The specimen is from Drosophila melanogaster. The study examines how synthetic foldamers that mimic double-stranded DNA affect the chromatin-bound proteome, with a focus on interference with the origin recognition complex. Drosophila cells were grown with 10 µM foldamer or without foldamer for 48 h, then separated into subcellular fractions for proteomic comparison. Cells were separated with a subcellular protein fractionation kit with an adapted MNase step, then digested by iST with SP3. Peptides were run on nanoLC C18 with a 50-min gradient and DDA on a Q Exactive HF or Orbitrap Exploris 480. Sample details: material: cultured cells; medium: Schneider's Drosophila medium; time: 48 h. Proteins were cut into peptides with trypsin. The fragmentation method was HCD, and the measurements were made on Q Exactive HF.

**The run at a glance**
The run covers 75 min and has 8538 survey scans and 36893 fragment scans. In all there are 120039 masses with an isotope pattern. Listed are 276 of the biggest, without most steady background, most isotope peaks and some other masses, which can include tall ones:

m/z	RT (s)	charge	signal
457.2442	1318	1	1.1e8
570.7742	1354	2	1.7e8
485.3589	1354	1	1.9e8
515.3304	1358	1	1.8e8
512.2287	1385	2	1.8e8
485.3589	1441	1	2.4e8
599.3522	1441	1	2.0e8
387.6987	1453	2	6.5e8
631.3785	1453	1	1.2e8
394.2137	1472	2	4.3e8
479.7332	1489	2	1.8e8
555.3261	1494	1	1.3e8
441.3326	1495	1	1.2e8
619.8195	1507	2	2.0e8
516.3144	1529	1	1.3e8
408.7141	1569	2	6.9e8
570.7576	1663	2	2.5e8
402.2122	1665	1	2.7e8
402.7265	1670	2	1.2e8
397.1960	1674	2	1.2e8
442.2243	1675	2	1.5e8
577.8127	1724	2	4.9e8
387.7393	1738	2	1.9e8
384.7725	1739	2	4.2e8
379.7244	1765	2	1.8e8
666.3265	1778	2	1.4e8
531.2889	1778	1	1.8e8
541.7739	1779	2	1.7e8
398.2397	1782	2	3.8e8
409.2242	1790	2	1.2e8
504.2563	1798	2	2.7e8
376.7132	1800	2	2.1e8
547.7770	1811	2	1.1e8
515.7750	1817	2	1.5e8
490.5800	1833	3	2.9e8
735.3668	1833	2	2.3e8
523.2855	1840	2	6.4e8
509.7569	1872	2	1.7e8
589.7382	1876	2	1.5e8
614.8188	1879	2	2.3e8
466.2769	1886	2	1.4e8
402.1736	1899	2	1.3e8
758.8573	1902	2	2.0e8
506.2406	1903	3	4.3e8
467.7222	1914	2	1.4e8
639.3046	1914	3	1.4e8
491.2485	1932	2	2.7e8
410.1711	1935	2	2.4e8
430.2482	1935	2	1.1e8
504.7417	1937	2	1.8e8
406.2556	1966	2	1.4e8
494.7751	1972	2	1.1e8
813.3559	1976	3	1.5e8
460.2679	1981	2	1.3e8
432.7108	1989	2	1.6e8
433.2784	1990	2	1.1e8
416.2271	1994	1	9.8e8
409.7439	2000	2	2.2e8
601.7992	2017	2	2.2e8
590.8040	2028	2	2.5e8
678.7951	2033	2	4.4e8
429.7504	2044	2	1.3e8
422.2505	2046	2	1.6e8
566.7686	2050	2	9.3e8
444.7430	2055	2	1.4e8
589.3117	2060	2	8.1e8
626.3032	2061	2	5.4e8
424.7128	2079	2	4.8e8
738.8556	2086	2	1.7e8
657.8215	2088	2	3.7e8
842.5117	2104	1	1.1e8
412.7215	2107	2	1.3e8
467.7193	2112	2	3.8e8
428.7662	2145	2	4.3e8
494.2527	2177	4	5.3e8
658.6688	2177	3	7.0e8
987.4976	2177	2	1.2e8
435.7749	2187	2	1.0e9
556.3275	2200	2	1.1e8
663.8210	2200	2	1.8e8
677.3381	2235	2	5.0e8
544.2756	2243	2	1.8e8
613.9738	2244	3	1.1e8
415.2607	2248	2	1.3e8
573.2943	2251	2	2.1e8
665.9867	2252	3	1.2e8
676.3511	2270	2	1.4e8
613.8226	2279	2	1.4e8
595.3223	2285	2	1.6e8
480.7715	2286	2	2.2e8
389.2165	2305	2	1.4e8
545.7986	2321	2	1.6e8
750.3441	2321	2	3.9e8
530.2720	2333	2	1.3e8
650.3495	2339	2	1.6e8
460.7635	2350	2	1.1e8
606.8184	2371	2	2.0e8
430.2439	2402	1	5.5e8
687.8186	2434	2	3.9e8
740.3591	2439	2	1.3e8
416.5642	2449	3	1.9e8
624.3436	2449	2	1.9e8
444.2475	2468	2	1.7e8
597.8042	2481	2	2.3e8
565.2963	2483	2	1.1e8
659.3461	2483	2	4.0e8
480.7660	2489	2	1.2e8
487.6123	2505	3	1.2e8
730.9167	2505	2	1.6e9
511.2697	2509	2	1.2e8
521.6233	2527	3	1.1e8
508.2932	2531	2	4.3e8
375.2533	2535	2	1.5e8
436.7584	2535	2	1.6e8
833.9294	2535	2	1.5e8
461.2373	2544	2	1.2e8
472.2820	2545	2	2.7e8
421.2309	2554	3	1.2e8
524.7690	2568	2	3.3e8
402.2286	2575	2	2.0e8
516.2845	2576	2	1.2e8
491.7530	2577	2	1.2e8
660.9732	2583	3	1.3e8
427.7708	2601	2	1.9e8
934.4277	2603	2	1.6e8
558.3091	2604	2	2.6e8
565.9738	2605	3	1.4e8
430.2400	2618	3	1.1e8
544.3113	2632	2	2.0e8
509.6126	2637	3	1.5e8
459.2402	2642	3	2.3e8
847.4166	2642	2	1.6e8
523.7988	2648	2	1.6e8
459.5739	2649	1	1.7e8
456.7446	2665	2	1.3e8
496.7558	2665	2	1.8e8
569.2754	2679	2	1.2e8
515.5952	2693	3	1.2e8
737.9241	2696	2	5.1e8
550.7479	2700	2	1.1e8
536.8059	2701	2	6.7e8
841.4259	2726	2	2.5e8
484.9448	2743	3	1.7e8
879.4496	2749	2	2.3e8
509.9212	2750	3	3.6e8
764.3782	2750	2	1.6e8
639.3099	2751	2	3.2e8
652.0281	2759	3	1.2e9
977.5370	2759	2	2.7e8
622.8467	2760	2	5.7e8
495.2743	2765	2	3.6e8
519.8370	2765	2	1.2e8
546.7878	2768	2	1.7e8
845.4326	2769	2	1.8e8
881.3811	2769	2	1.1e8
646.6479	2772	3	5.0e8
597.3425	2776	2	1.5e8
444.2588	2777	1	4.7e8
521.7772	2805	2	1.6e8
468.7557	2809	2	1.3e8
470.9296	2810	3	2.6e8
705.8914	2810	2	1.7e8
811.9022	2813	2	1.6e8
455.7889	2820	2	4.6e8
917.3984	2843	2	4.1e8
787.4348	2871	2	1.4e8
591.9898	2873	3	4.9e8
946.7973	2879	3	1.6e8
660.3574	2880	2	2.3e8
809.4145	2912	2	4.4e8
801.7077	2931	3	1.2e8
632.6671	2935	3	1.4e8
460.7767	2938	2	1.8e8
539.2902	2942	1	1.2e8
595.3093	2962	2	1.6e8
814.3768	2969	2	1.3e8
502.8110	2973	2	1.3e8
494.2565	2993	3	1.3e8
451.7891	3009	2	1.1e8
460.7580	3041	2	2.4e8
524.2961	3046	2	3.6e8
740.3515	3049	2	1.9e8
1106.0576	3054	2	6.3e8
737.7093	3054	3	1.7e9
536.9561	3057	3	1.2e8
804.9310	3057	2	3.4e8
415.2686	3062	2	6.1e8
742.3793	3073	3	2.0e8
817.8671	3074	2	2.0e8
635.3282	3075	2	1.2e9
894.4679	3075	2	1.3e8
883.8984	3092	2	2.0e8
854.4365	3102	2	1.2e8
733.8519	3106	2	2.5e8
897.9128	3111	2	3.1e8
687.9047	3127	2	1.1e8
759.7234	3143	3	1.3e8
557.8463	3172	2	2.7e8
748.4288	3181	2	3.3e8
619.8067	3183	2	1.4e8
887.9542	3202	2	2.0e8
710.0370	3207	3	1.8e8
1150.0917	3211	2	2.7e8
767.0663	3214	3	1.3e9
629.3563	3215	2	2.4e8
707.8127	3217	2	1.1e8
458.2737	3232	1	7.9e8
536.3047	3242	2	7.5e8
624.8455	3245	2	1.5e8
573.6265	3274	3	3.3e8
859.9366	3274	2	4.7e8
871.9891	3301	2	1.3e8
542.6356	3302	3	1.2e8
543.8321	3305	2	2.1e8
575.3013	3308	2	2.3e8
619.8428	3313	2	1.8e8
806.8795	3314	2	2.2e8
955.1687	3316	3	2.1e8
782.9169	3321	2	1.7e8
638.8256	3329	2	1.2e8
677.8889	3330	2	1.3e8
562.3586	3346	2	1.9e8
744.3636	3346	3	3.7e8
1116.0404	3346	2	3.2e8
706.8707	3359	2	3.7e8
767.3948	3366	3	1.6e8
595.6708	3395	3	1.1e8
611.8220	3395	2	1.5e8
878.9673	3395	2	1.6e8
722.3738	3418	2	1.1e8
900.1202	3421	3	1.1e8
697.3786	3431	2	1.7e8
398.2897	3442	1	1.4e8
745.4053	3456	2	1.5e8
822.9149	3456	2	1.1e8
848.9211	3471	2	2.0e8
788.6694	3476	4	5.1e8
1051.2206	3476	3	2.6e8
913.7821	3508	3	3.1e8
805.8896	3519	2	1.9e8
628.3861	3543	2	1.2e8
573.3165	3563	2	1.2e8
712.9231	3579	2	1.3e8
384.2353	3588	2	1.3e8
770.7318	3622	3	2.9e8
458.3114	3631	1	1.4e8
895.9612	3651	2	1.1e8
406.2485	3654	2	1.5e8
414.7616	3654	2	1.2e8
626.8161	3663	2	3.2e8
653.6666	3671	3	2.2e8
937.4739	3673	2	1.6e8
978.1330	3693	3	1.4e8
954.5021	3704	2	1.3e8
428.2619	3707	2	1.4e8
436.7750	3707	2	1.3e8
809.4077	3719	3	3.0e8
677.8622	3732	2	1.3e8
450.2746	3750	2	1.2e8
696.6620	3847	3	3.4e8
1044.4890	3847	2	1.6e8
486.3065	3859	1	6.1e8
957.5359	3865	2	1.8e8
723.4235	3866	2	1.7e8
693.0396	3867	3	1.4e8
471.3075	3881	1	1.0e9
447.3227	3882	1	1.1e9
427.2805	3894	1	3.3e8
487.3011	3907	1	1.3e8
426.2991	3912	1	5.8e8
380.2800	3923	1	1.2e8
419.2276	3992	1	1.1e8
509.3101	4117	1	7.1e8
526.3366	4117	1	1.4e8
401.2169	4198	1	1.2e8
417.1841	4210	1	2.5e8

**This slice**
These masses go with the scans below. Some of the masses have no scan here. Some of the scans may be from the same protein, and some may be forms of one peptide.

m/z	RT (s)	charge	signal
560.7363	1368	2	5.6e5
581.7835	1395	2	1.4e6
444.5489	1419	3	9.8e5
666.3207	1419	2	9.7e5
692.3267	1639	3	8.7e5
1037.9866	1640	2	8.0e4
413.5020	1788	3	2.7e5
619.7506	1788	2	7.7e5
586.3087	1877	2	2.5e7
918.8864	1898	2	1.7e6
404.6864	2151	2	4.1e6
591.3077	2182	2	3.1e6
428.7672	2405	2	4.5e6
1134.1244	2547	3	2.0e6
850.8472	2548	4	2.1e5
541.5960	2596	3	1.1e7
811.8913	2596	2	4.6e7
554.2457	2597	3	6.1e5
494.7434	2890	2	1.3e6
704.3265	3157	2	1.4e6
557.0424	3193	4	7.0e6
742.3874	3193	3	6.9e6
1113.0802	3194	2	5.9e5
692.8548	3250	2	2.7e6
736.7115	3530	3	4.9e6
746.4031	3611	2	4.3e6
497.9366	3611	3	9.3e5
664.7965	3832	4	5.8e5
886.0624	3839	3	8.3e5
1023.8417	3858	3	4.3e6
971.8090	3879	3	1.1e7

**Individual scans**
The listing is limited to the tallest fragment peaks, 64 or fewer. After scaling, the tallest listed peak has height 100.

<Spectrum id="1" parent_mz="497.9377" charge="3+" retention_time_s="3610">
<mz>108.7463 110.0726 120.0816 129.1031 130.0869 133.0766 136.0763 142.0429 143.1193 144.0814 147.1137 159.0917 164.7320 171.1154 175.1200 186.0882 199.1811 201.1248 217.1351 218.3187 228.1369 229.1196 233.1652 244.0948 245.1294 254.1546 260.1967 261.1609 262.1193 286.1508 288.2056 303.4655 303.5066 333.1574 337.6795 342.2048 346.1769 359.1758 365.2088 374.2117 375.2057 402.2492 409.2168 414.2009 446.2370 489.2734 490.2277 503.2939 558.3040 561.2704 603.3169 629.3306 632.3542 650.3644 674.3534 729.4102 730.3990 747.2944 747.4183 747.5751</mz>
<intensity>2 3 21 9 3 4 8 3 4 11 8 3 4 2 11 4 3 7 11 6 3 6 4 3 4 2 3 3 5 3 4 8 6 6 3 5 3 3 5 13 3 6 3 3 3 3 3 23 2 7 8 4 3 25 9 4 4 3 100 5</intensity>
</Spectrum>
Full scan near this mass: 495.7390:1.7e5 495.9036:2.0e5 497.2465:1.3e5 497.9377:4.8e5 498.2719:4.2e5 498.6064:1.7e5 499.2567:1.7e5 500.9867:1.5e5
What each peak is: [(175.1200, "y1 +R"), (402.2492, "y3 +VQ"), (503.2939, "y4 +T"), (650.3644, "y5 +F"), (747.4183, "y6 +P"), (374.2117, "y6 2+"), (632.3542, "y11 2+"), (229.1196, "b2 +LD"), (342.2048, "b3 +L"), (489.2734, "b4 +F"), (603.3169, "b5 +N"), (674.3534, "b6 +A"), (286.1508, "y2-NH3"), (729.4102, "y6-H2O"), (730.3990, "y6-NH3"), (365.2088, "y6-H2O 2+"), (201.1248, "a2"), (186.0882, "int(NA)"), (217.1351, "int(PF-CO)"), (228.1369, "int(VQ)"), (233.1652, "int(LF-CO)"), (245.1294, "int(PF)"), (261.1609, "int(LF)"), (262.1193, "int(FN)"), (333.1574, "int(FNA)"), (346.1769, "int(PFT)"), (375.2057, "int(LFN)"), (120.0816, "imm. F")]
Peptide: LDLFNAAPFTVQR (prob. 99%)
Source protein: Serine/threonine-protein phosphatase 4 regulatory subunit 2 (PPP4R2r, Q9W2U4)

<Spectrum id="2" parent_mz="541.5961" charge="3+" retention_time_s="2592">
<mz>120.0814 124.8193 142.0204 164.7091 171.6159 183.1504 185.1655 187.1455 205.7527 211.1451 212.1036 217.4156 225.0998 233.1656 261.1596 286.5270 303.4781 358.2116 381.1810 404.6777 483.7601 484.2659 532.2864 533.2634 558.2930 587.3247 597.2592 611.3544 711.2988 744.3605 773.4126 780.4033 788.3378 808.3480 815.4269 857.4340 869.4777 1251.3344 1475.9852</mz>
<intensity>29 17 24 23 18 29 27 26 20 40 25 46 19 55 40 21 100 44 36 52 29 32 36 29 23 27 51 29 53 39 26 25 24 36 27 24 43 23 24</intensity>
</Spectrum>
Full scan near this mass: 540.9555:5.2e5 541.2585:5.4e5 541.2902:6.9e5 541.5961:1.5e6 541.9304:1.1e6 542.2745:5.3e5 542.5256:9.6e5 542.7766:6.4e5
What each peak is: [(381.1810, "y3 +M(ox)SK"), (597.2592, "y5 +SE"), (711.2988, "y6 +N"), (808.3480, "y7 +P"), (404.6777, "y7 2+"), (211.1451, "b2 +PI"), (358.2116, "b3 +F"), (815.4269, "b8"), (611.3544, "b6-H2O"), (183.1504, "a2"), (120.0814, "imm. F")]
Peptide: PIFLGTADPNSEM(ox)SK (prob. 90%)
Source protein: Alanine--tRNA ligase, cytoplasmic (AlaRS, Q9VLM8)

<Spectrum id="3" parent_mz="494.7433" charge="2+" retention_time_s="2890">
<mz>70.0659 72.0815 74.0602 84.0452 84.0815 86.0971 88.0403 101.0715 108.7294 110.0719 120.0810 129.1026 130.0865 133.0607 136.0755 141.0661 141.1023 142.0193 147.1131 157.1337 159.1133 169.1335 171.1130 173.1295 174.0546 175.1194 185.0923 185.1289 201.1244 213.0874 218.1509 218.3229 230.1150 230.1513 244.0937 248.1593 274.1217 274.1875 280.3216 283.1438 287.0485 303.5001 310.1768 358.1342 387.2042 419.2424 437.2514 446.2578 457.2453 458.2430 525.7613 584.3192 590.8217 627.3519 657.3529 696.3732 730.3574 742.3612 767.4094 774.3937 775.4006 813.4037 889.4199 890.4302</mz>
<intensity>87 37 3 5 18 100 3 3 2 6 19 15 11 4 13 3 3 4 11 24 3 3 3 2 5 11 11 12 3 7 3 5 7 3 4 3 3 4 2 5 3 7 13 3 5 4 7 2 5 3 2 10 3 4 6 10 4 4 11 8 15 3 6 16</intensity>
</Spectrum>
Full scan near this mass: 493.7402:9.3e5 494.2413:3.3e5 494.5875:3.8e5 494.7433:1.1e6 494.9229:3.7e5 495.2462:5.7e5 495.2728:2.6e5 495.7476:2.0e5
What each peak is: none
Peptide: not identified

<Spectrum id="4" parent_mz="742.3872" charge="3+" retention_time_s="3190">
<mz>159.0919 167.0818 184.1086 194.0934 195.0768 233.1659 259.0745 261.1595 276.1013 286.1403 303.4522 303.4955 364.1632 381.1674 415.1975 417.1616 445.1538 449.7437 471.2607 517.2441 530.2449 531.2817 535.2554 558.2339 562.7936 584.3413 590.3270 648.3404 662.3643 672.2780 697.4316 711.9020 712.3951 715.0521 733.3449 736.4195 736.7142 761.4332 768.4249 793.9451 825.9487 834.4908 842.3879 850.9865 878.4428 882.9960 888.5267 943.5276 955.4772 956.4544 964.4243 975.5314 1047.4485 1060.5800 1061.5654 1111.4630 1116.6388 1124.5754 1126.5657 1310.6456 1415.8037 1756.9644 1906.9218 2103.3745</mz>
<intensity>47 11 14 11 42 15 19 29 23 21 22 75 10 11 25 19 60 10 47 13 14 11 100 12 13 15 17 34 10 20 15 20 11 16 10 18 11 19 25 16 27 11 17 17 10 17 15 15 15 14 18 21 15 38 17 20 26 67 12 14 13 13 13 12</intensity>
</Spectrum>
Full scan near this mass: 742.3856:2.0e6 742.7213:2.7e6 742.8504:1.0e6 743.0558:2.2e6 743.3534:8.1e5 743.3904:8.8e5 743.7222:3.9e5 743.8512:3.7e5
What each peak is: [(535.2554, "y5"), (648.3404, "y6 +L"), (449.7437, "y8 2+ +HI"), (1124.5754, "y10 +PE"), (562.7936, "y10 2+"), (825.9487, "y15 2+"), (975.5314, "y17 2+ +WL"), (276.1013, "b2 +QM(ox)"), (471.2607, "y5-CH4SO"), (517.2441, "y5-H2O"), (584.3413, "y6-CH4SO"), (1060.5800, "y10-CH4SO"), (793.9451, "y15-CH4SO 2+"), (943.5276, "y17-CH4SO 2+"), (259.0745, "b2-NH3"), (445.1538, "b3-NH3"), (558.2339, "b4-NH3"), (672.2780, "b5-H2O"), (842.3879, "b7-H2O"), (955.4772, "b8-H2O"), (956.4544, "b8-NH3"), (1310.6456, "b11-NH3"), (736.7142, "precursor-NH3 3+"), (286.1403, "int(DLG)"), (364.1632, "int(PEH)"), (415.1975, "int(WLD)"), (590.3270, "int(PEHIL)"), (159.0919, "imm. W")]
Peptide: QM(ox)WLDLGLKPEHILPGSM(ox)K (prob. 99%)
Source protein: Alanine--tRNA ligase, cytoplasmic (AlaRS, Q9VLM8)

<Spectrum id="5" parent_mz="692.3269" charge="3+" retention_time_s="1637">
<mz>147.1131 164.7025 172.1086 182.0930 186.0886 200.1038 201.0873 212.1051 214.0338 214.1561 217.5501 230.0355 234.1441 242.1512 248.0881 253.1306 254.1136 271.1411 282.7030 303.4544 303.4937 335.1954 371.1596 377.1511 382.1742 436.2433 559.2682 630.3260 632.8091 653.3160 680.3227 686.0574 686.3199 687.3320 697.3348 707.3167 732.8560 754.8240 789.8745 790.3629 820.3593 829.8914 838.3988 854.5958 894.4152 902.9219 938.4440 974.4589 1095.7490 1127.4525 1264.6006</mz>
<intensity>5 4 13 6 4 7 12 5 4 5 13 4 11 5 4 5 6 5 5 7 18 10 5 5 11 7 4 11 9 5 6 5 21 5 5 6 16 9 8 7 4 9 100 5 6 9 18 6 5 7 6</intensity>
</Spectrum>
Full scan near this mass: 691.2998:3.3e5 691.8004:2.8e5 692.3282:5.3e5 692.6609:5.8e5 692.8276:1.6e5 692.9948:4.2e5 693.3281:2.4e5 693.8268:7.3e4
What each peak is: [(147.1131, "y1 +K"), (234.1441, "y2 +S"), (335.1954, "y3 +T"), (436.2433, "y4 +T"), (1264.6006, "y11"), (632.8091, "y11 2+"), (697.3348, "y12 2+ +E"), (732.8560, "y13 2+ +A"), (789.8745, "y14 2+ +N"), (838.3988, "y15 2+ +P"), (902.9219, "y16 2+ +E"), (938.4440, "y17 2+ +A"), (200.1038, "b2 +QA"), (271.1411, "b3 +A"), (820.3593, "b15 2+"), (829.8914, "y15-NH3 2+"), (894.4152, "y16-NH3 2+"), (182.0930, "b2-H2O"), (253.1306, "b3-H2O"), (254.1136, "b3-NH3"), (382.1742, "b4-H2O"), (754.8240, "b14-H2O 2+"), (172.1086, "a2"), (686.3199, "precursor-H2O 3+"), (186.0886, "int(NA)"), (201.0873, "int(AE)"), (212.1051, "int(PN)")]
Peptide: QAAEPNAESENRNDLTTSK (prob. 99%)
Source protein: Serine/threonine-protein phosphatase 4 regulatory subunit 2 (PPP4R2r, Q9W2U4)

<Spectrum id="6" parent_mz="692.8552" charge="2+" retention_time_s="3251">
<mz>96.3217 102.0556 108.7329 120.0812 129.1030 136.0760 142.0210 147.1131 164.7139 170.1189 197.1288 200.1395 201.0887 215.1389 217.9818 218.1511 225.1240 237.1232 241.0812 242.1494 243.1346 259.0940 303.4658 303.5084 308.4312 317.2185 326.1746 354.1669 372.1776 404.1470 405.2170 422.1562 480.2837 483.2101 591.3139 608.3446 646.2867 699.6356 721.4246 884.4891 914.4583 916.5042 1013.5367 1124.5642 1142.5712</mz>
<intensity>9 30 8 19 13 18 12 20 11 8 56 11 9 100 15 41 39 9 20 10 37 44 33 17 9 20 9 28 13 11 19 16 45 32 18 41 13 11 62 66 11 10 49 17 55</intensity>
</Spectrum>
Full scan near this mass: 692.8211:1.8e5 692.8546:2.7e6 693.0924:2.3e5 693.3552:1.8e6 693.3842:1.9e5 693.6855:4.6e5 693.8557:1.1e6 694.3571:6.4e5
What each peak is: [(147.1131, "y1 +K"), (218.1511, "y2 +A"), (317.2185, "y3 +V"), (480.2837, "y4 +Y"), (608.3446, "y5 +Q"), (721.4246, "y6 +L"), (884.4891, "y7 +Y"), (1013.5367, "y8 +E"), (1142.5712, "y9 +E"), (243.1346, "b2 +EL"), (372.1776, "b3 +E"), (129.1030, "y1-H2O"), (200.1395, "y2-H2O"), (591.3139, "y5-NH3"), (1124.5642, "y9-H2O"), (225.1240, "b2-H2O"), (354.1669, "b3-H2O"), (483.2101, "b4-H2O"), (102.0556, "a1"), (215.1389, "a2"), (241.0812, "int(EE-H2O)"), (242.1494, "int(LQ)"), (259.0940, "int(EE)"), (404.1470, "int(EEY-H2O)"), (405.2170, "int(YLQ)"), (422.1562, "int(EEY)"), (136.0760, "imm. Y")]
Peptide: ELEEYLQYVAK (prob. 99%)
Source protein: Serine/threonine-protein phosphatase 4 regulatory subunit 2 (PPP4R2r, Q9W2U4)

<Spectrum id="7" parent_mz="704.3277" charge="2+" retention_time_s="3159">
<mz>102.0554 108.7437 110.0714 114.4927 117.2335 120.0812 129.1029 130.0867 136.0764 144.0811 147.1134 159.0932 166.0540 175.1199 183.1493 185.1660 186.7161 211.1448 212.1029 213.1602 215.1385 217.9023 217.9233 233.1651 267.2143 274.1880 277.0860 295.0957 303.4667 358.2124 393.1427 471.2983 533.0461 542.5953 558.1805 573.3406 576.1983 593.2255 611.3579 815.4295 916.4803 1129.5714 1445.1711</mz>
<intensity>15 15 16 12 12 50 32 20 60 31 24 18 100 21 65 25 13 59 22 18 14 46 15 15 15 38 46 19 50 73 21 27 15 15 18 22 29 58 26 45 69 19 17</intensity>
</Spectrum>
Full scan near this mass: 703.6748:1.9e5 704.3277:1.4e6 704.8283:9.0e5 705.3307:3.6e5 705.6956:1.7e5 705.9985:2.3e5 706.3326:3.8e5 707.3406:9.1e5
Against scan 2, this peptide measures about 215.13 Da lighter. Shared peaks include scan 2's b2, b3 and b8. Shifted by that mass: scan 2's y3 to 166.0540 (y1 here), y7 to 593.2255 (y5 here).
What each peak is: [(166.0540, "y1 +M(ox)"), (295.0957, "y2 +E"), (593.2255, "y5 +PNS"), (211.1448, "b2 +PI"), (358.2124, "b3 +F"), (471.2983, "b4 +L"), (815.4295, "b8"), (277.0860, "y2-H2O"), (576.1983, "y5-NH3"), (611.3579, "b6-H2O"), (183.1493, "a2"), (212.1029, "int(PN)"), (102.0554, "imm. E"), (120.0812, "imm. F")]
Peptide: PIFLGTADPNSEM(ox) (prob. 99%)
Source protein: Alanine--tRNA ligase, cytoplasmic (AlaRS, Q9VLM8)

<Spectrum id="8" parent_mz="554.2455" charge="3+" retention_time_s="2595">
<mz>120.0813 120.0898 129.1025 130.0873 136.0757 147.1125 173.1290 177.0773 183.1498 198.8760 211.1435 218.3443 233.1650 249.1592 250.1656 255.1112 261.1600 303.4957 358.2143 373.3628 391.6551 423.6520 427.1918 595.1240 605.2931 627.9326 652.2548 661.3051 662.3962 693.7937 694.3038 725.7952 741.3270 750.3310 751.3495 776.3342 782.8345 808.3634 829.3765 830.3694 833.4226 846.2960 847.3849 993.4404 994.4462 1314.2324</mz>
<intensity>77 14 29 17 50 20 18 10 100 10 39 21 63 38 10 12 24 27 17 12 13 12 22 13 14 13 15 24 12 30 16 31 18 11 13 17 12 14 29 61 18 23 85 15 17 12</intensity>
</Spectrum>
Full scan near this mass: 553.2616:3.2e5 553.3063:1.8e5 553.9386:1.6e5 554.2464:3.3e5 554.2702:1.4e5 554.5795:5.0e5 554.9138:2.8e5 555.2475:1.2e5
What each peak is: [(147.1125, "y1 +K"), (846.2960, "y7"), (423.6520, "y7 2+"), (652.2548, "y12 2+"), (725.7952, "y13 2+ +F"), (211.1435, "b2 +PI"), (358.2143, "b3 +F"), (129.1025, "y1-H2O"), (130.0873, "y1-NH3"), (391.6551, "y7-CH4SO 2+"), (693.7937, "y13-CH4SO 2+"), (183.1498, "a2"), (120.0813, "imm. F")]
Peptide: PIFLGTADPNSEM(ox)SK + a calcium ion in place of two protons (+37.947 Da) (site open) (prob. 40%)
Source protein: Alanine--tRNA ligase, cytoplasmic (AlaRS, Q9VLM8), if the peptide is right

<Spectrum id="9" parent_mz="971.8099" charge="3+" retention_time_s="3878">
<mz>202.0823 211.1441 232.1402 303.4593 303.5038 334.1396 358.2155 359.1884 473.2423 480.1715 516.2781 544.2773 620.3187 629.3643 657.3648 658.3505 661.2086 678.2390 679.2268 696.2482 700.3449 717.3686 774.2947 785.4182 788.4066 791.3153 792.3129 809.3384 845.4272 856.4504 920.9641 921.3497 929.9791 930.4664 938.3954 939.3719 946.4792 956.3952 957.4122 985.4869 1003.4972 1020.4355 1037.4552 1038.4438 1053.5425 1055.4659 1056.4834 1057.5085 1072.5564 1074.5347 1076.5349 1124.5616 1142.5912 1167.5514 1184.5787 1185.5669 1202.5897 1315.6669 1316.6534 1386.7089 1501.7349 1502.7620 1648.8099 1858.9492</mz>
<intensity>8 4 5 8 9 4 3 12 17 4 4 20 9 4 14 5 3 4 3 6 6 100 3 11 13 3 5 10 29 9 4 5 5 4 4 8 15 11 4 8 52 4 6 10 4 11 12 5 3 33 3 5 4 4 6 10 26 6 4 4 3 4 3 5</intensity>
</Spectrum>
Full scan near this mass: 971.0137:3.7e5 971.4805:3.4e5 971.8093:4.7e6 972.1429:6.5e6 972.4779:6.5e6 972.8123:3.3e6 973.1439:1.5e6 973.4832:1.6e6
What each peak is: [(232.1402, "y2 +GR"), (620.3187, "y5 +PYQ"), (717.3686, "y6 +P"), (359.1884, "y6 2+"), (788.4066, "y7 +A"), (845.4272, "y8 +G"), (946.4792, "y9 +T"), (1003.4972, "y10 +G"), (1074.5347, "y11 +A"), (1202.5897, "y12 +Q"), (1315.6669, "y13 +I"), (658.3505, "y13 2+"), (1386.7089, "y14 +A"), (1501.7349, "y15 +D"), (1648.8099, "y16 +F"), (1858.9492, "y18 +PL"), (929.9791, "y18 2+"), (202.0823, "b2 +SN"), (480.1715, "b4 +YD"), (696.2482, "b6 +TD"), (809.3384, "b7 +L"), (956.3952, "b8 +F"), (1055.4659, "b9 +V"), (700.3449, "y6-NH3"), (985.4869, "y10-H2O"), (1057.5085, "y11-NH3"), (1184.5787, "y12-H2O"), (1185.5669, "y12-NH3"), (920.9641, "y18-H2O 2+"), (678.2390, "b6-H2O"), (679.2268, "b6-NH3"), (791.3153, "b7-H2O"), (792.3129, "b7-NH3"), (938.3954, "b8-H2O"), (939.3719, "b8-NH3"), (1037.4552, "b9-H2O"), (1038.4438, "b9-NH3"), (211.1441, "int(PL)"), (334.1396, "int(FDA)"), (358.2155, "int(PLF)"), (473.2423, "int(PLFD)"), (544.2773, "int(PLFDA)"), (657.3648, "int(PLFDAI)")]
Peptide: SNYDTDLFVPLFDAIQAGTGAPPYQGR (prob. 99%)
Source protein: Alanine--tRNA ligase, cytoplasmic (AlaRS, Q9VLM8)

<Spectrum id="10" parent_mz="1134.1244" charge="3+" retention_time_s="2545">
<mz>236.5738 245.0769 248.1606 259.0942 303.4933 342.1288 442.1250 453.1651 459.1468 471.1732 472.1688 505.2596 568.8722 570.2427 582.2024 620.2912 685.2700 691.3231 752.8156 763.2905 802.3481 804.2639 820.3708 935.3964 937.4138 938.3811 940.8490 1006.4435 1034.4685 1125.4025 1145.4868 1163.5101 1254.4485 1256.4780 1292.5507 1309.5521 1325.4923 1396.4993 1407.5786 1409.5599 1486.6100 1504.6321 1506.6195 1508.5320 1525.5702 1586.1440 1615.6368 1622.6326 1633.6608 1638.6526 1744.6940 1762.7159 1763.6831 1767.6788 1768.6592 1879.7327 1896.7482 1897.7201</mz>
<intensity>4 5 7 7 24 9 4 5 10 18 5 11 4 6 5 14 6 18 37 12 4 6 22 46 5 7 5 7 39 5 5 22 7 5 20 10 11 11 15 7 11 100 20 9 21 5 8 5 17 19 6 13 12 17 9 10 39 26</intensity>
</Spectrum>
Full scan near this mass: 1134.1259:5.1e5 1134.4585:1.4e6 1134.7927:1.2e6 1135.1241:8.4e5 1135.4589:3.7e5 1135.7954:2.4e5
What each peak is: [(248.1606, "y2 +TK"), (505.2596, "y4 +QE"), (620.2912, "y5 +D"), (691.3231, "y6 +A"), (820.3708, "y7 +E"), (935.3964, "y8 +D"), (1034.4685, "y9 +V"), (1163.5101, "y10 +E"), (1292.5507, "y11 +E"), (1407.5786, "y12 +D"), (1504.6321, "y13 +P"), (752.8156, "y13 2+"), (1633.6608, "y14 +E"), (1762.7159, "y15 +E"), (1586.1440, "y28 2+"), (459.1468, "b4"), (804.2639, "b7 +ETD"), (1125.4025, "b10 +SPH"), (1254.4485, "b11 +E"), (1325.4923, "b12 +A"), (1525.5702, "b14 +AE"), (763.2905, "b14 2+"), (1638.6526, "b15 +I"), (1767.6788, "b16 +E"), (1896.7482, "b17 +E"), (802.3481, "y7-H2O"), (1145.4868, "y10-H2O"), (1486.6100, "y13-H2O"), (1615.6368, "y14-H2O"), (1744.6940, "y15-H2O"), (442.1250, "b4-NH3"), (1508.5320, "b14-NH3"), (1879.7327, "b17-NH3"), (245.0769, "int(DE)"), (259.0942, "int(EE)"), (342.1288, "int(EPD)"), (471.1732, "int(EEPD)"), (570.2427, "int(PDEEV)"), (685.2700, "int(PDEEVD)")]
Peptide: NDNDETDSPHEAAEIEEPDEEVDEADQETK (prob. 99%)
Source protein: Serine/threonine-protein phosphatase 4 regulatory subunit 2 (PPP4R2r, Q9W2U4)

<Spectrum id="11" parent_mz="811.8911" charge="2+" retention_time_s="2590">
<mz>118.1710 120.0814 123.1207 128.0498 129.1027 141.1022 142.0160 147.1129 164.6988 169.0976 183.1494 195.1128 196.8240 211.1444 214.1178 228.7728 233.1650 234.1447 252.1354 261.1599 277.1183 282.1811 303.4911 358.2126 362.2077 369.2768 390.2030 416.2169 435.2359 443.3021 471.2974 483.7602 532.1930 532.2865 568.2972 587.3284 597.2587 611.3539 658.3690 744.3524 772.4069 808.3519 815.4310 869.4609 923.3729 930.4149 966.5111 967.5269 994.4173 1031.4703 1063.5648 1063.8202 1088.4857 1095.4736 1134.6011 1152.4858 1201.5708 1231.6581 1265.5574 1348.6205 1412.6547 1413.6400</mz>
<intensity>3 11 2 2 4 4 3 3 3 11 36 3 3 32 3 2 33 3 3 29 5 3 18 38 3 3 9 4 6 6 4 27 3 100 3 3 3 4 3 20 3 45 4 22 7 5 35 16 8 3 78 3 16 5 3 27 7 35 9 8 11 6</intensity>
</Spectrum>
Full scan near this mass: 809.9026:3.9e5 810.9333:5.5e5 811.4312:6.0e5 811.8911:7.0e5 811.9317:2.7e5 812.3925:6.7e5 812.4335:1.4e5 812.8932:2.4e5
Same neutral mass as scan 2, at another charge and at about the same time. Recurring here: scan 2's b2, b3, b8, y5 and y7.
What each peak is: [(147.1129, "y1 +K"), (234.1447, "y2 +S"), (597.2587, "y5 +SEM(ox)"), (808.3519, "y7 +PN"), (923.3729, "y8 +D"), (994.4173, "y9 +A"), (1095.4736, "y10 +T"), (1152.4858, "y11 +G"), (211.1444, "b2 +PI"), (358.2126, "b3 +F"), (471.2974, "b4 +L"), (815.4310, "b8"), (129.1027, "y1-H2O"), (744.3524, "y7-CH4SO"), (930.4149, "y9-CH4SO"), (1031.4703, "y10-CH4SO"), (1088.4857, "y11-CH4SO"), (1201.5708, "y12-CH4SO"), (611.3539, "b6-H2O"), (183.1494, "a2"), (443.3021, "a4"), (120.0814, "imm. F")]
Peptide: PIFLGTADPNSEM(ox)SK (prob. 99%)
Source protein: Alanine--tRNA ligase, cytoplasmic (AlaRS, Q9VLM8)

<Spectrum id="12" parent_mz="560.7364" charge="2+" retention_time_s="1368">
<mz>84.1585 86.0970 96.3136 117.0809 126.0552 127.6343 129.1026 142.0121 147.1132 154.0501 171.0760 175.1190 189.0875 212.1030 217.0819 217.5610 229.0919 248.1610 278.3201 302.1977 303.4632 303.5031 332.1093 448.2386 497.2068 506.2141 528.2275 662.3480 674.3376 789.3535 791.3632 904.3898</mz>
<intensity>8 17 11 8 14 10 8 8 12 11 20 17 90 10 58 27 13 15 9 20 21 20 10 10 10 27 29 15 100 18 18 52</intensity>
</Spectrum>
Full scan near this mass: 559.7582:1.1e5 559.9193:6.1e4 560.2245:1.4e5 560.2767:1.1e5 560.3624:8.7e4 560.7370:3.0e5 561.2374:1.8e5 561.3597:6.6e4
What each peak is: [(147.1132, "y1 +K"), (248.1610, "y2 +T"), (448.2386, "y4 +AE"), (674.3376, "y6 +PE"), (904.3898, "y8 +DD"), (217.0819, "b2 +SE"), (332.1093, "b3 +D"), (129.1026, "y1-H2O"), (189.0875, "a2"), (528.2275, "int(PEAET)")]
Peptide: SEDDPEAETK (prob. 99%)
Source protein: Serine/threonine-protein phosphatase 4 regulatory subunit 2 (PPP4R2r, Q9W2U4)

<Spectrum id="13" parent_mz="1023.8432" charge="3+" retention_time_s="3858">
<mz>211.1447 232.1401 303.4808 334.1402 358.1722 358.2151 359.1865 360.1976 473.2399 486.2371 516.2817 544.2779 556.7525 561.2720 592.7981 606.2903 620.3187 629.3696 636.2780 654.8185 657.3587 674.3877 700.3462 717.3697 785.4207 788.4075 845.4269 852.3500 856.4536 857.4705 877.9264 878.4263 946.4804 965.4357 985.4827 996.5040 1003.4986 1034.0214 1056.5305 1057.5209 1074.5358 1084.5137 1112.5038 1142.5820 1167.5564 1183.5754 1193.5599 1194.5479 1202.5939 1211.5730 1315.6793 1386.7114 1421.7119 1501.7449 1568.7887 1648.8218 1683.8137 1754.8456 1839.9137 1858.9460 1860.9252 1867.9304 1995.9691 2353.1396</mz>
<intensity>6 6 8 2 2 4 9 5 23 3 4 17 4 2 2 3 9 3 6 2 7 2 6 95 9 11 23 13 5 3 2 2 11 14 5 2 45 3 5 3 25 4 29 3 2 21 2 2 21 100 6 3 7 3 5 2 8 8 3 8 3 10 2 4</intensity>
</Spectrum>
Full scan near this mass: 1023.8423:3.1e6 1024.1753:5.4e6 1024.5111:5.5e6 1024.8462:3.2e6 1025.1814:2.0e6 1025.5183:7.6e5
Relative to scan 9, this peptide measures about 156.10 Da heavier. Shared peaks include that scan's y10, y11, y12, y13, y14, y15, y16 and y18. Moved by the same mass: scan 9's b4 to 636.2780 (b5 here), b6 to 852.3500 (b7 here), b7 to 965.4357 (b8 here), b8 to 1112.5038 (b9 here), b9 to 1211.5730 (b10 here).
What each peak is: [(232.1401, "y2 +GR"), (360.1976, "y3 +Q"), (620.3187, "y5 +PY"), (717.3697, "y6 +P"), (359.1865, "y6 2+"), (788.4075, "y7 +A"), (845.4269, "y8 +G"), (946.4804, "y9 +T"), (1003.4986, "y10 +G"), (1074.5358, "y11 +A"), (1202.5939, "y12 +Q"), (1315.6793, "y13 +I"), (1386.7114, "y14 +A"), (1501.7449, "y15 +D"), (1648.8218, "y16 +F"), (1858.9460, "y18 +PL"), (636.2780, "b5"), (852.3500, "b7 +TD"), (965.4357, "b8 +L"), (1112.5038, "b9 +F"), (556.7525, "b9 2+"), (1211.5730, "b10 +V"), (606.2903, "b10 2+"), (654.8185, "b11 2+ +P"), (1421.7119, "b12 +L"), (1568.7887, "b13 +F"), (1683.8137, "b14 +D"), (1754.8456, "b15 +A"), (877.9264, "b15 2+"), (1867.9304, "b16 +I"), (1995.9691, "b17 +Q"), (1034.0214, "b18 2+ +A"), (2353.1396, "b22"), (700.3462, "y6-NH3"), (985.4827, "y10-H2O"), (1056.5305, "y11-H2O"), (1057.5209, "y11-NH3"), (592.7981, "y12-H2O 2+"), (1193.5599, "b10-H2O"), (1194.5479, "b10-NH3"), (1084.5137, "a9"), (1183.5754, "a10"), (211.1447, "int(PL)"), (334.1402, "int(FDA)"), (358.1722, "int(QAGT)"), (358.2151, "int(PLF)"), (473.2399, "int(PLFD)"), (486.2371, "int(PPYQ)"), (544.2779, "int(PLFDA)"), (657.3587, "int(PLFDAI)"), (878.4263, "b15 2+ isotope")]
Peptide: RSNYDTDLFVPLFDAIQAGTGAPPYQGR (prob. 99%)
Source protein: Alanine--tRNA ligase, cytoplasmic (AlaRS, Q9VLM8)

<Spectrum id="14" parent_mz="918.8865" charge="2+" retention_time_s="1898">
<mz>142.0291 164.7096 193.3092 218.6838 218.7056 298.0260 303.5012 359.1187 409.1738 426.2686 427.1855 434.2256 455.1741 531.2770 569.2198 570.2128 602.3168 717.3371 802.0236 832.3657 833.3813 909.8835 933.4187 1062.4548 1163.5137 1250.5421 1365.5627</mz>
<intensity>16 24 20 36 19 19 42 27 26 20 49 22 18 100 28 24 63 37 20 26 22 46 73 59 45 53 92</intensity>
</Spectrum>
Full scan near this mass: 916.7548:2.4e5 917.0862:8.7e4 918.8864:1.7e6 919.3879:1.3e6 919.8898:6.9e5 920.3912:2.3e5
What each peak is: [(434.2256, "y4"), (531.2770, "y5 +P"), (602.3168, "y6 +A"), (717.3371, "y7 +D"), (832.3657, "y8 +D"), (933.4187, "y9 +T"), (1062.4548, "y10 +E"), (1163.5137, "y11 +T"), (1250.5421, "y12 +S"), (1365.5627, "y13 +D"), (359.1187, "b3 +QDD"), (455.1741, "b4-NH3"), (569.2198, "b5-H2O"), (570.2128, "b5-NH3"), (909.8835, "precursor-H2O 2+")]
Peptide: QDDIDSTETDDAPSAEK (prob. 99%)
Source protein: Serine/threonine-protein phosphatase 4 regulatory subunit 2 (PPP4R2r, Q9W2U4)

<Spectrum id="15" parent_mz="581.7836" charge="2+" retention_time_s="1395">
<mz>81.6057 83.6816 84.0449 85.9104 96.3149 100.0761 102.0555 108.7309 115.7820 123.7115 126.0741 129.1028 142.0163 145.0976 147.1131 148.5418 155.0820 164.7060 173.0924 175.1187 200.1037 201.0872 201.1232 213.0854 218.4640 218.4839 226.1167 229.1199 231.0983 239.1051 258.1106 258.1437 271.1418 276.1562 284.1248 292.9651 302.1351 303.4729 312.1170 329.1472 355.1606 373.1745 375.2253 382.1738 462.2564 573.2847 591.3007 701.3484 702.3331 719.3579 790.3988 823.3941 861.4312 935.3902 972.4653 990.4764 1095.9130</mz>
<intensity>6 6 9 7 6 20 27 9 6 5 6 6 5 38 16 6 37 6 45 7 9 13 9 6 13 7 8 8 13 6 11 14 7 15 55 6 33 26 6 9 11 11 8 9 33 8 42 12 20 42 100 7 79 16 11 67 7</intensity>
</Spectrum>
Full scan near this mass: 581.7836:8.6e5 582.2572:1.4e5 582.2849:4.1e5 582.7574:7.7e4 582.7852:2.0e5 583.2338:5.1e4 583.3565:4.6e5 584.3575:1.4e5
What each peak is: [(147.1131, "y1 +K"), (276.1562, "y2 +E"), (375.2253, "y3 +V"), (462.2564, "y4 +S"), (591.3007, "y5 +E"), (719.3579, "y6 +Q"), (790.3988, "y7 +A"), (861.4312, "y8 +A"), (990.4764, "y9 +E"), (173.0924, "b2 +AT"), (302.1351, "b3 +E"), (373.1745, "b4 +A"), (129.1028, "y1-H2O"), (258.1437, "y2-H2O"), (573.2847, "y5-H2O"), (701.3484, "y6-H2O"), (702.3331, "y6-NH3"), (972.4653, "y9-H2O"), (155.0820, "b2-H2O"), (284.1248, "b3-H2O"), (355.1606, "b4-H2O"), (145.0976, "a2"), (200.1037, "int(AQ)"), (201.0872, "int(EA)"), (201.1232, "int(VE-CO)"), (213.0854, "int(TE-H2O)"), (229.1199, "int(VE)"), (231.0983, "int(TE)"), (258.1106, "int(QE)"), (271.1418, "int(AAQ)"), (329.1472, "int(AQE)"), (84.0449, "imm. E-H2O"), (102.0555, "imm. E")]
Peptide: ATEAAQESVEK (prob. 99%)
Source protein: Serine/threonine-protein phosphatase 4 regulatory subunit 2 (PPP4R2r, Q9W2U4)

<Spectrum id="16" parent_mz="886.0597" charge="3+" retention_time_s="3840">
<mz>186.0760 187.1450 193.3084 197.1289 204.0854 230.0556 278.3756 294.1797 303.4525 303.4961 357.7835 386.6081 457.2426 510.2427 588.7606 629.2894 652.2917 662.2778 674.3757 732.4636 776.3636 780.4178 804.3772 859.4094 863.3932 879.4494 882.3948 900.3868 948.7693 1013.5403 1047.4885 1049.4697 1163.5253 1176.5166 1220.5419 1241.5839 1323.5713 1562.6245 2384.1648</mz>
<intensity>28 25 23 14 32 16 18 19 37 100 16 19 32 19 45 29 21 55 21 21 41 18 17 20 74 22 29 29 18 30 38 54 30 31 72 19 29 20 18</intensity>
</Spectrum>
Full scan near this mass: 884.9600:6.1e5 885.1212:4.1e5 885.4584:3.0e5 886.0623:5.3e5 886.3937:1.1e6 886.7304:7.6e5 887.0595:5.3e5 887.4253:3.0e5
What each peak is: [(294.1797, "y2 +FK"), (457.2426, "y3 +Y"), (629.2894, "y5 +GD"), (776.3636, "y6 +F"), (863.3932, "y7 +S"), (1049.4697, "y8 +W"), (1163.5253, "y9 +N"), (1220.5419, "y10 +G"), (652.2917, "b5"), (900.3868, "b7 +TF"), (1047.4885, "b8 +F"), (1176.5166, "b9 +E"), (588.7606, "b9 2+"), (1323.5713, "b10 +M(ox)"), (662.2778, "b10 2+"), (882.3948, "b7-H2O")]
Peptide: DVYHHTFFEM(ox)LGNWSFGDYFK (prob. 99%)
Source protein: Alanine--tRNA ligase, cytoplasmic (AlaRS, Q9VLM8)

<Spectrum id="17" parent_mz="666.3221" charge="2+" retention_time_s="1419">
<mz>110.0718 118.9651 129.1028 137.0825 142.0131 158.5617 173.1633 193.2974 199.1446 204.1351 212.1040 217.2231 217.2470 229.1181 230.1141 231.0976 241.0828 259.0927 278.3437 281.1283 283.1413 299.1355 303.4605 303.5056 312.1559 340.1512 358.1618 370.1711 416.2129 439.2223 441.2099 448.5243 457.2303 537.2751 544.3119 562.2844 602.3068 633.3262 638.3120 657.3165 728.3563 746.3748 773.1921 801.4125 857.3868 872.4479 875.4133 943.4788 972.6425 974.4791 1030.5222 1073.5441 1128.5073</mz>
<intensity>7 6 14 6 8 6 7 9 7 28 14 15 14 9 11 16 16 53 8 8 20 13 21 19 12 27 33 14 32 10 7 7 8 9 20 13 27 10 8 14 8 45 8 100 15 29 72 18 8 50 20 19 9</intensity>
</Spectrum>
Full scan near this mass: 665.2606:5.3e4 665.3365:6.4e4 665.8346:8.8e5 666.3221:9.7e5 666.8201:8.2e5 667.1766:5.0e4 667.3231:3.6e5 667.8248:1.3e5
What each peak is: [(204.1351, "y2 +GK"), (416.2129, "y4 +PD"), (544.3119, "y5 +K"), (746.3748, "y7 +SD"), (875.4133, "y8 +E"), (974.4791, "y9 +V"), (1073.5441, "y10 +V"), (537.2751, "y10 2+"), (259.0927, "b2 +EE"), (358.1618, "b3 +V"), (457.2303, "b4 +V"), (1128.5073, "b10"), (129.1028, "y1-H2O"), (728.3563, "y7-H2O"), (241.0828, "b2-H2O"), (340.1512, "b3-H2O"), (439.2223, "b4-H2O"), (231.0976, "a2"), (657.3165, "precursor-H2O 2+"), (199.1446, "int(VV)"), (229.1181, "int(EV)")]
Peptide: EEVVESDKPDGK (prob. 99%)
Source protein: Serine/threonine-protein phosphatase 4 regulatory subunit 2 (PPP4R2r, Q9W2U4)

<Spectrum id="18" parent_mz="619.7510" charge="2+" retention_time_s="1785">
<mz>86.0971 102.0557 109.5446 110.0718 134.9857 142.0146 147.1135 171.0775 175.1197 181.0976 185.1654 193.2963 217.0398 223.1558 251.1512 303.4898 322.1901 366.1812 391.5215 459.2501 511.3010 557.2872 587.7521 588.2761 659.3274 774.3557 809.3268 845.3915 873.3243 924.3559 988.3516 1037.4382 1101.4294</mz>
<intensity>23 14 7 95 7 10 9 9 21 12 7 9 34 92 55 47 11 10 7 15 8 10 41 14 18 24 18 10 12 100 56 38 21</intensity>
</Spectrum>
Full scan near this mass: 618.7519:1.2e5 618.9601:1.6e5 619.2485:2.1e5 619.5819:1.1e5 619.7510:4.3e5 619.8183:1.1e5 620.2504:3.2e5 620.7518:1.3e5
What each peak is: [(175.1197, "y1 +R"), (873.3243, "y7"), (988.3516, "y8 +D"), (1101.4294, "y9 +I"), (251.1512, "b2 +HI"), (366.1812, "b3 +D"), (809.3268, "y7-CH4SO"), (924.3559, "y8-CH4SO"), (1037.4382, "y9-CH4SO"), (223.1558, "a2"), (587.7521, "precursor-CH4SO 2+"), (86.0971, "imm. L/I"), (102.0557, "imm. E"), (110.0718, "imm. H")]
Peptide: HIDC[+58.0055]GM[+15.9949]GFER (prob. 90%)
Source protein: Alanine--tRNA ligase, cytoplasmic (AlaRS, Q9VLM8)

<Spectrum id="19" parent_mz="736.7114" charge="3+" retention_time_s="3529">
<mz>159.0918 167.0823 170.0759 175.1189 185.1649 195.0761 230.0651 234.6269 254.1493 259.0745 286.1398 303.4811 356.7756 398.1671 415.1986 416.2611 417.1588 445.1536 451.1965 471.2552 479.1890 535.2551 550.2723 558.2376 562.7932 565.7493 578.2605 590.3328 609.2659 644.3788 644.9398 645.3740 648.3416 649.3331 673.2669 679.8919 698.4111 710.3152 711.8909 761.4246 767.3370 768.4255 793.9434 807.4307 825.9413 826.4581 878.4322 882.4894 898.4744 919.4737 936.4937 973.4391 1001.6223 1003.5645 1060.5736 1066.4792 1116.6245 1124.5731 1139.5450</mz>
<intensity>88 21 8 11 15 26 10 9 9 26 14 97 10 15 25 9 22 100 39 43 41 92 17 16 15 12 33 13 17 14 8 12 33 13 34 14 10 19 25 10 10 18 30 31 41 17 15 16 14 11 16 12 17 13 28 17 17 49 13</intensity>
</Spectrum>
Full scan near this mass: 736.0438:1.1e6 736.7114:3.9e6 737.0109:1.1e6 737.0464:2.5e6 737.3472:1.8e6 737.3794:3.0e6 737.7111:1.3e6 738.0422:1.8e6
Against scan 4, the neutral mass is about 17.03 Da lighter. The peaks in common include that scan's y5, y6, y10, y10 2+ and y15 2+. Moved by the same mass: scan 4's b2 to 259.0745.
What each peak is: [(535.2551, "y5"), (648.3416, "y6 +L"), (761.4246, "y7 +I"), (898.4744, "y8 +H"), (1124.5731, "y10 +PE"), (562.7932, "y10 2+"), (711.8909, "y13 2+ +GLK"), (768.4255, "y14 2+ +L"), (825.9413, "y15 2+ +D"), (882.4894, "y16 2+ +L"), (259.0745, "b2 +(pyro)-QM(ox)"), (445.1536, "b3 +W"), (558.2376, "b4 +L"), (673.2669, "b5 +D"), (471.2552, "y5-CH4SO"), (1060.5736, "y10-CH4SO"), (679.8919, "y13-CH4SO 2+"), (793.9434, "y15-CH4SO 2+"), (195.0761, "b2-CH4SO"), (609.2659, "b5-CH4SO"), (417.1588, "a3"), (286.1398, "int(DLG)"), (415.1986, "int(WLD)"), (590.3328, "int(PEHIL)"), (159.0918, "imm. W")]
Peptide: (pyro)-QM(ox)WLDLGLKPEHILPGSM(ox)K (prob. 99%)
Source protein: Alanine--tRNA ligase, cytoplasmic (AlaRS, Q9VLM8)

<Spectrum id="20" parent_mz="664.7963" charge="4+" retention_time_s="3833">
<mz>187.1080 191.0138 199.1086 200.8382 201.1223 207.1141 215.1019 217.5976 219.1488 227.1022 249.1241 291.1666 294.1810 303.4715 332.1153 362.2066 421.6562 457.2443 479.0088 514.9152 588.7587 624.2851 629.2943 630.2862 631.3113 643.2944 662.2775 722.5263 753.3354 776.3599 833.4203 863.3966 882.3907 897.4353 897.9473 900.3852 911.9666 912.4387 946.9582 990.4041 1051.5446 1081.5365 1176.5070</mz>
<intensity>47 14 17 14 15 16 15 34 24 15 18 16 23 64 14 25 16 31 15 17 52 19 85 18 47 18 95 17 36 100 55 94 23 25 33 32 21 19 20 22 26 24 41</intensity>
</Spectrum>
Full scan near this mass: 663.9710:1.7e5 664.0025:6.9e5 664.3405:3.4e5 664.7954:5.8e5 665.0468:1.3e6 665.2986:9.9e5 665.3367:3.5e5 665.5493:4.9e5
The same neutral mass as scan 16, in a different charge state and at about the same time. Recurring here: that scan's b9, b9 2+, b10 2+, y2, y3, y5, y6 and y7.
What each peak is: [(294.1810, "y2 +FK"), (457.2443, "y3 +Y"), (629.2943, "y5 +GD"), (776.3599, "y6 +F"), (863.3966, "y7 +S"), (215.1019, "b2 +DV"), (753.3354, "b6"), (900.3852, "b7 +F"), (1176.5070, "b9 +FE"), (588.7587, "b9 2+"), (662.2775, "b10 2+ +M(ox)"), (882.3907, "b7-H2O"), (187.1080, "a2"), (249.1241, "int(TF)")]
Peptide: DVYHHTFFEM(ox)LGNWSFGDYFK (prob. 99%)
Source protein: Alanine--tRNA ligase, cytoplasmic (AlaRS, Q9VLM8)

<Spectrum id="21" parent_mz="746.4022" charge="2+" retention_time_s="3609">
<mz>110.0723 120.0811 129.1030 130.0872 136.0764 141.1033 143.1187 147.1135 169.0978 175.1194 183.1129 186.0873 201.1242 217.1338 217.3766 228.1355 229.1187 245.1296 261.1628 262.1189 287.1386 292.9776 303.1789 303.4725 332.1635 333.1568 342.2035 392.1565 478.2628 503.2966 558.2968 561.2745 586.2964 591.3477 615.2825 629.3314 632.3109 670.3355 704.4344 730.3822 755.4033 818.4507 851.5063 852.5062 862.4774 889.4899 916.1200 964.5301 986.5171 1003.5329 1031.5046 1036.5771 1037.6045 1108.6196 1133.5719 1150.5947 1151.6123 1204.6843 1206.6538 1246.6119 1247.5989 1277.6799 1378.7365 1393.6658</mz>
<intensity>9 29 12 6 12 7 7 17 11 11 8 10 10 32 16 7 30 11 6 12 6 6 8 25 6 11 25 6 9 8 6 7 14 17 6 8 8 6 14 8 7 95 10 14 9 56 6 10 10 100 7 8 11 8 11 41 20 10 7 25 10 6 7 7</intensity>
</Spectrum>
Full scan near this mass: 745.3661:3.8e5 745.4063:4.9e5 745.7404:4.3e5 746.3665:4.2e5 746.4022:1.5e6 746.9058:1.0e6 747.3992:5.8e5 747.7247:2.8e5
The same neutral mass as scan 1, at another charge and at about the same time. The peaks in common include scan 1's b2, b3, y1 and y4.
What each peak is: [(175.1194, "y1 +R"), (303.1789, "y2 +Q"), (503.2966, "y4 +TV"), (818.4507, "y7 +APF"), (889.4899, "y8 +A"), (1003.5329, "y9 +N"), (1150.5947, "y10 +F"), (229.1187, "b2 +LD"), (342.2035, "b3 +L"), (730.3822, "y6-NH3"), (986.5171, "y9-NH3"), (1133.5719, "y10-NH3"), (201.1242, "a2"), (141.1033, "int(AP-CO)"), (169.0978, "int(AP)"), (186.0873, "int(NA)"), (217.1338, "int(PF-CO)"), (228.1355, "int(VQ)"), (245.1296, "int(PF)"), (261.1628, "int(LF)"), (262.1189, "int(FN)"), (333.1568, "int(FNA)"), (120.0811, "imm. F")]
Peptide: LDLFNAAPFTVQR (prob. 99%)
Source protein: Serine/threonine-protein phosphatase 4 regulatory subunit 2 (PPP4R2r, Q9W2U4)

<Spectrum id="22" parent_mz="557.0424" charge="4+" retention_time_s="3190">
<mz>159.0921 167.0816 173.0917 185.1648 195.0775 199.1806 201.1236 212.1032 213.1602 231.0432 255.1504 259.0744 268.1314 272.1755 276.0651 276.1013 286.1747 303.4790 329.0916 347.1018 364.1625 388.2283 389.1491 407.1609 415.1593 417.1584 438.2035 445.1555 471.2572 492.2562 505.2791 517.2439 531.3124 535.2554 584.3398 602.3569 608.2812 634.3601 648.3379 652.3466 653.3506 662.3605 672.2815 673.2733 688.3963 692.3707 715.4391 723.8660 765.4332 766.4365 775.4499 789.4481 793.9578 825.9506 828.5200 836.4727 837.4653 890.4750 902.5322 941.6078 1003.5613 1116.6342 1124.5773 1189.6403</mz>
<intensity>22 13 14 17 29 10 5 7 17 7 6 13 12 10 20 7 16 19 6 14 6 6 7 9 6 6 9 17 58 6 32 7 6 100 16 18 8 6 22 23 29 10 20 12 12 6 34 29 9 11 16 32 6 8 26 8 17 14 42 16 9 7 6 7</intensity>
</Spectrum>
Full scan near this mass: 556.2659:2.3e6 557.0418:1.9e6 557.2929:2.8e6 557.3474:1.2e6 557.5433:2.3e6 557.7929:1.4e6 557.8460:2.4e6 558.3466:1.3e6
Same neutral mass as scan 4, in a different charge state and at about the same time. Shared peaks include that scan's b2, y5, y6, y10 and y15 2+.
What each peak is: [(438.2035, "y4"), (535.2554, "y5 +P"), (268.1314, "y5 2+"), (648.3379, "y6 +L"), (1124.5773, "y10"), (825.9506, "y15 2+"), (276.1013, "b2 +QM(ox)"), (471.2572, "y5-CH4SO"), (517.2439, "y5-H2O"), (584.3398, "y6-CH4SO"), (212.1032, "b2-CH4SO"), (259.0744, "b2-NH3"), (445.1555, "b3-NH3"), (672.2815, "b5-H2O"), (673.2733, "b5-NH3"), (723.8660, "b12-H2O 2+"), (364.1625, "int(PEH)"), (389.1491, "int(PGSM(ox))"), (492.2562, "int(KPEH)"), (159.0921, "imm. W")]
Peptide: QM(ox)WLDLGLKPEHILPGSM(ox)K (prob. 90%)
Source protein: Alanine--tRNA ligase, cytoplasmic (AlaRS, Q9VLM8)

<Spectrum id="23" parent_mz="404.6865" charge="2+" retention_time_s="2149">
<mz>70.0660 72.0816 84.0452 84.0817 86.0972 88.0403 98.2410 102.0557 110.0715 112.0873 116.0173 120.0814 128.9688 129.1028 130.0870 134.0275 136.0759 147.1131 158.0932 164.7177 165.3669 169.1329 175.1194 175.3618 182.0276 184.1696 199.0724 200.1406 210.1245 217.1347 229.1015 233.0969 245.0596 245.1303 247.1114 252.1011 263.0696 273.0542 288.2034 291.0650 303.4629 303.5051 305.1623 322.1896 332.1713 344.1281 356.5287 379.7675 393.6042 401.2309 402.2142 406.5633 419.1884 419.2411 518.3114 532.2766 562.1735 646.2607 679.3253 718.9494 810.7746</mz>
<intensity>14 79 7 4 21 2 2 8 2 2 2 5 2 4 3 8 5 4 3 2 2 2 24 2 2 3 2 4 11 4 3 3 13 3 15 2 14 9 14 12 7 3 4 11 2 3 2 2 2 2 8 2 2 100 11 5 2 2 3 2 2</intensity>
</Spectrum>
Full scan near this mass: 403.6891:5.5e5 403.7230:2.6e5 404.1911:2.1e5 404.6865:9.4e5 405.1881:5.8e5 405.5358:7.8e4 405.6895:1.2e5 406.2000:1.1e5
What each peak is: none
Peptide: no peptide assigned

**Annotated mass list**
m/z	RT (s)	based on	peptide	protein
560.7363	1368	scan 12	SEDDPEAETK	PPP4R2r
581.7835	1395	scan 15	ATEAAQESVEK	PPP4R2r
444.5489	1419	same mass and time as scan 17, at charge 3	EEVVESDKPDGK	PPP4R2r
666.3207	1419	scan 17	EEVVESDKPDGK	PPP4R2r
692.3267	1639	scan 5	QAAEPNAESENRNDLTTSK	PPP4R2r
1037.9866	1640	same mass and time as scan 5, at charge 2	QAAEPNAESENRNDLTTSK	PPP4R2r
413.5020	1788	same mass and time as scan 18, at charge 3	HIDC[+58.0055]GM[+15.9949]GFER	AlaRS
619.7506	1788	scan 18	HIDC[+58.0055]GM[+15.9949]GFER	AlaRS
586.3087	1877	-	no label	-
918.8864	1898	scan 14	QDDIDSTETDDAPSAEK	PPP4R2r
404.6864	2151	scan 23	no label	-
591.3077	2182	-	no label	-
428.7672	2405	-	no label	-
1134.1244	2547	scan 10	NDNDETDSPHEAAEIEEPDEEVDEADQETK	PPP4R2r
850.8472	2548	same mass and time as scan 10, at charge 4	NDNDETDSPHEAAEIEEPDEEVDEADQETK	PPP4R2r
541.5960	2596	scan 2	PIFLGTADPNSEM(ox)SK	AlaRS
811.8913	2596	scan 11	PIFLGTADPNSEM(ox)SK	AlaRS
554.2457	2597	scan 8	PIFLGTADPNSEM(ox)SK with a calcium ion in place of two protons (+37.947 Da); the site is not settled (only a guess)	AlaRS, if the peptide is right
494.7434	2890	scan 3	no label	-
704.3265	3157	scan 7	PIFLGTADPNSEM(ox)	AlaRS
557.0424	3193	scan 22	QM(ox)WLDLGLKPEHILPGSM(ox)K	AlaRS
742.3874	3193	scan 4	QM(ox)WLDLGLKPEHILPGSM(ox)K	AlaRS
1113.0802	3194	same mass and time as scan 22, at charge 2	QM(ox)WLDLGLKPEHILPGSM(ox)K	AlaRS
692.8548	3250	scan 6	ELEEYLQYVAK	PPP4R2r
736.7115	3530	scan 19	(pyro)-QM(ox)WLDLGLKPEHILPGSM(ox)K	AlaRS
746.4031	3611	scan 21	LDLFNAAPFTVQR	PPP4R2r
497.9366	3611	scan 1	LDLFNAAPFTVQR	PPP4R2r
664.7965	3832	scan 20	DVYHHTFFEM(ox)LGNWSFGDYFK	AlaRS
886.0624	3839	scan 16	DVYHHTFFEM(ox)LGNWSFGDYFK	AlaRS
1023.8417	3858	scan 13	RSNYDTDLFVPLFDAIQAGTGAPPYQGR	AlaRS
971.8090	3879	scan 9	SNYDTDLFVPLFDAIQAGTGAPPYQGR	AlaRS

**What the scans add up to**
- Scans 1, 5, 6, 10, 12, 14, 15, 17 and 21: 8 peptides of Serine/threonine-protein phosphatase 4 regulatory subunit 2 (PPP4R2r, Q9W2U4). These scans cover residues 28-38, 96-108, 245-274, 341-352, 398-414, 431-440 and 461-490 of its 609 residues.
- Scans 2, 4, 7, 9, 11, 13, 16, 18, 19, 20 and 22: 7 peptides of Alanine--tRNA ligase, cytoplasmic (AlaRS, Q9VLM8). These scans cover residues 50-64, 90-110, 153-171, 236-245 and 254-281 of its 966 residues. Scan 8 may belong here too.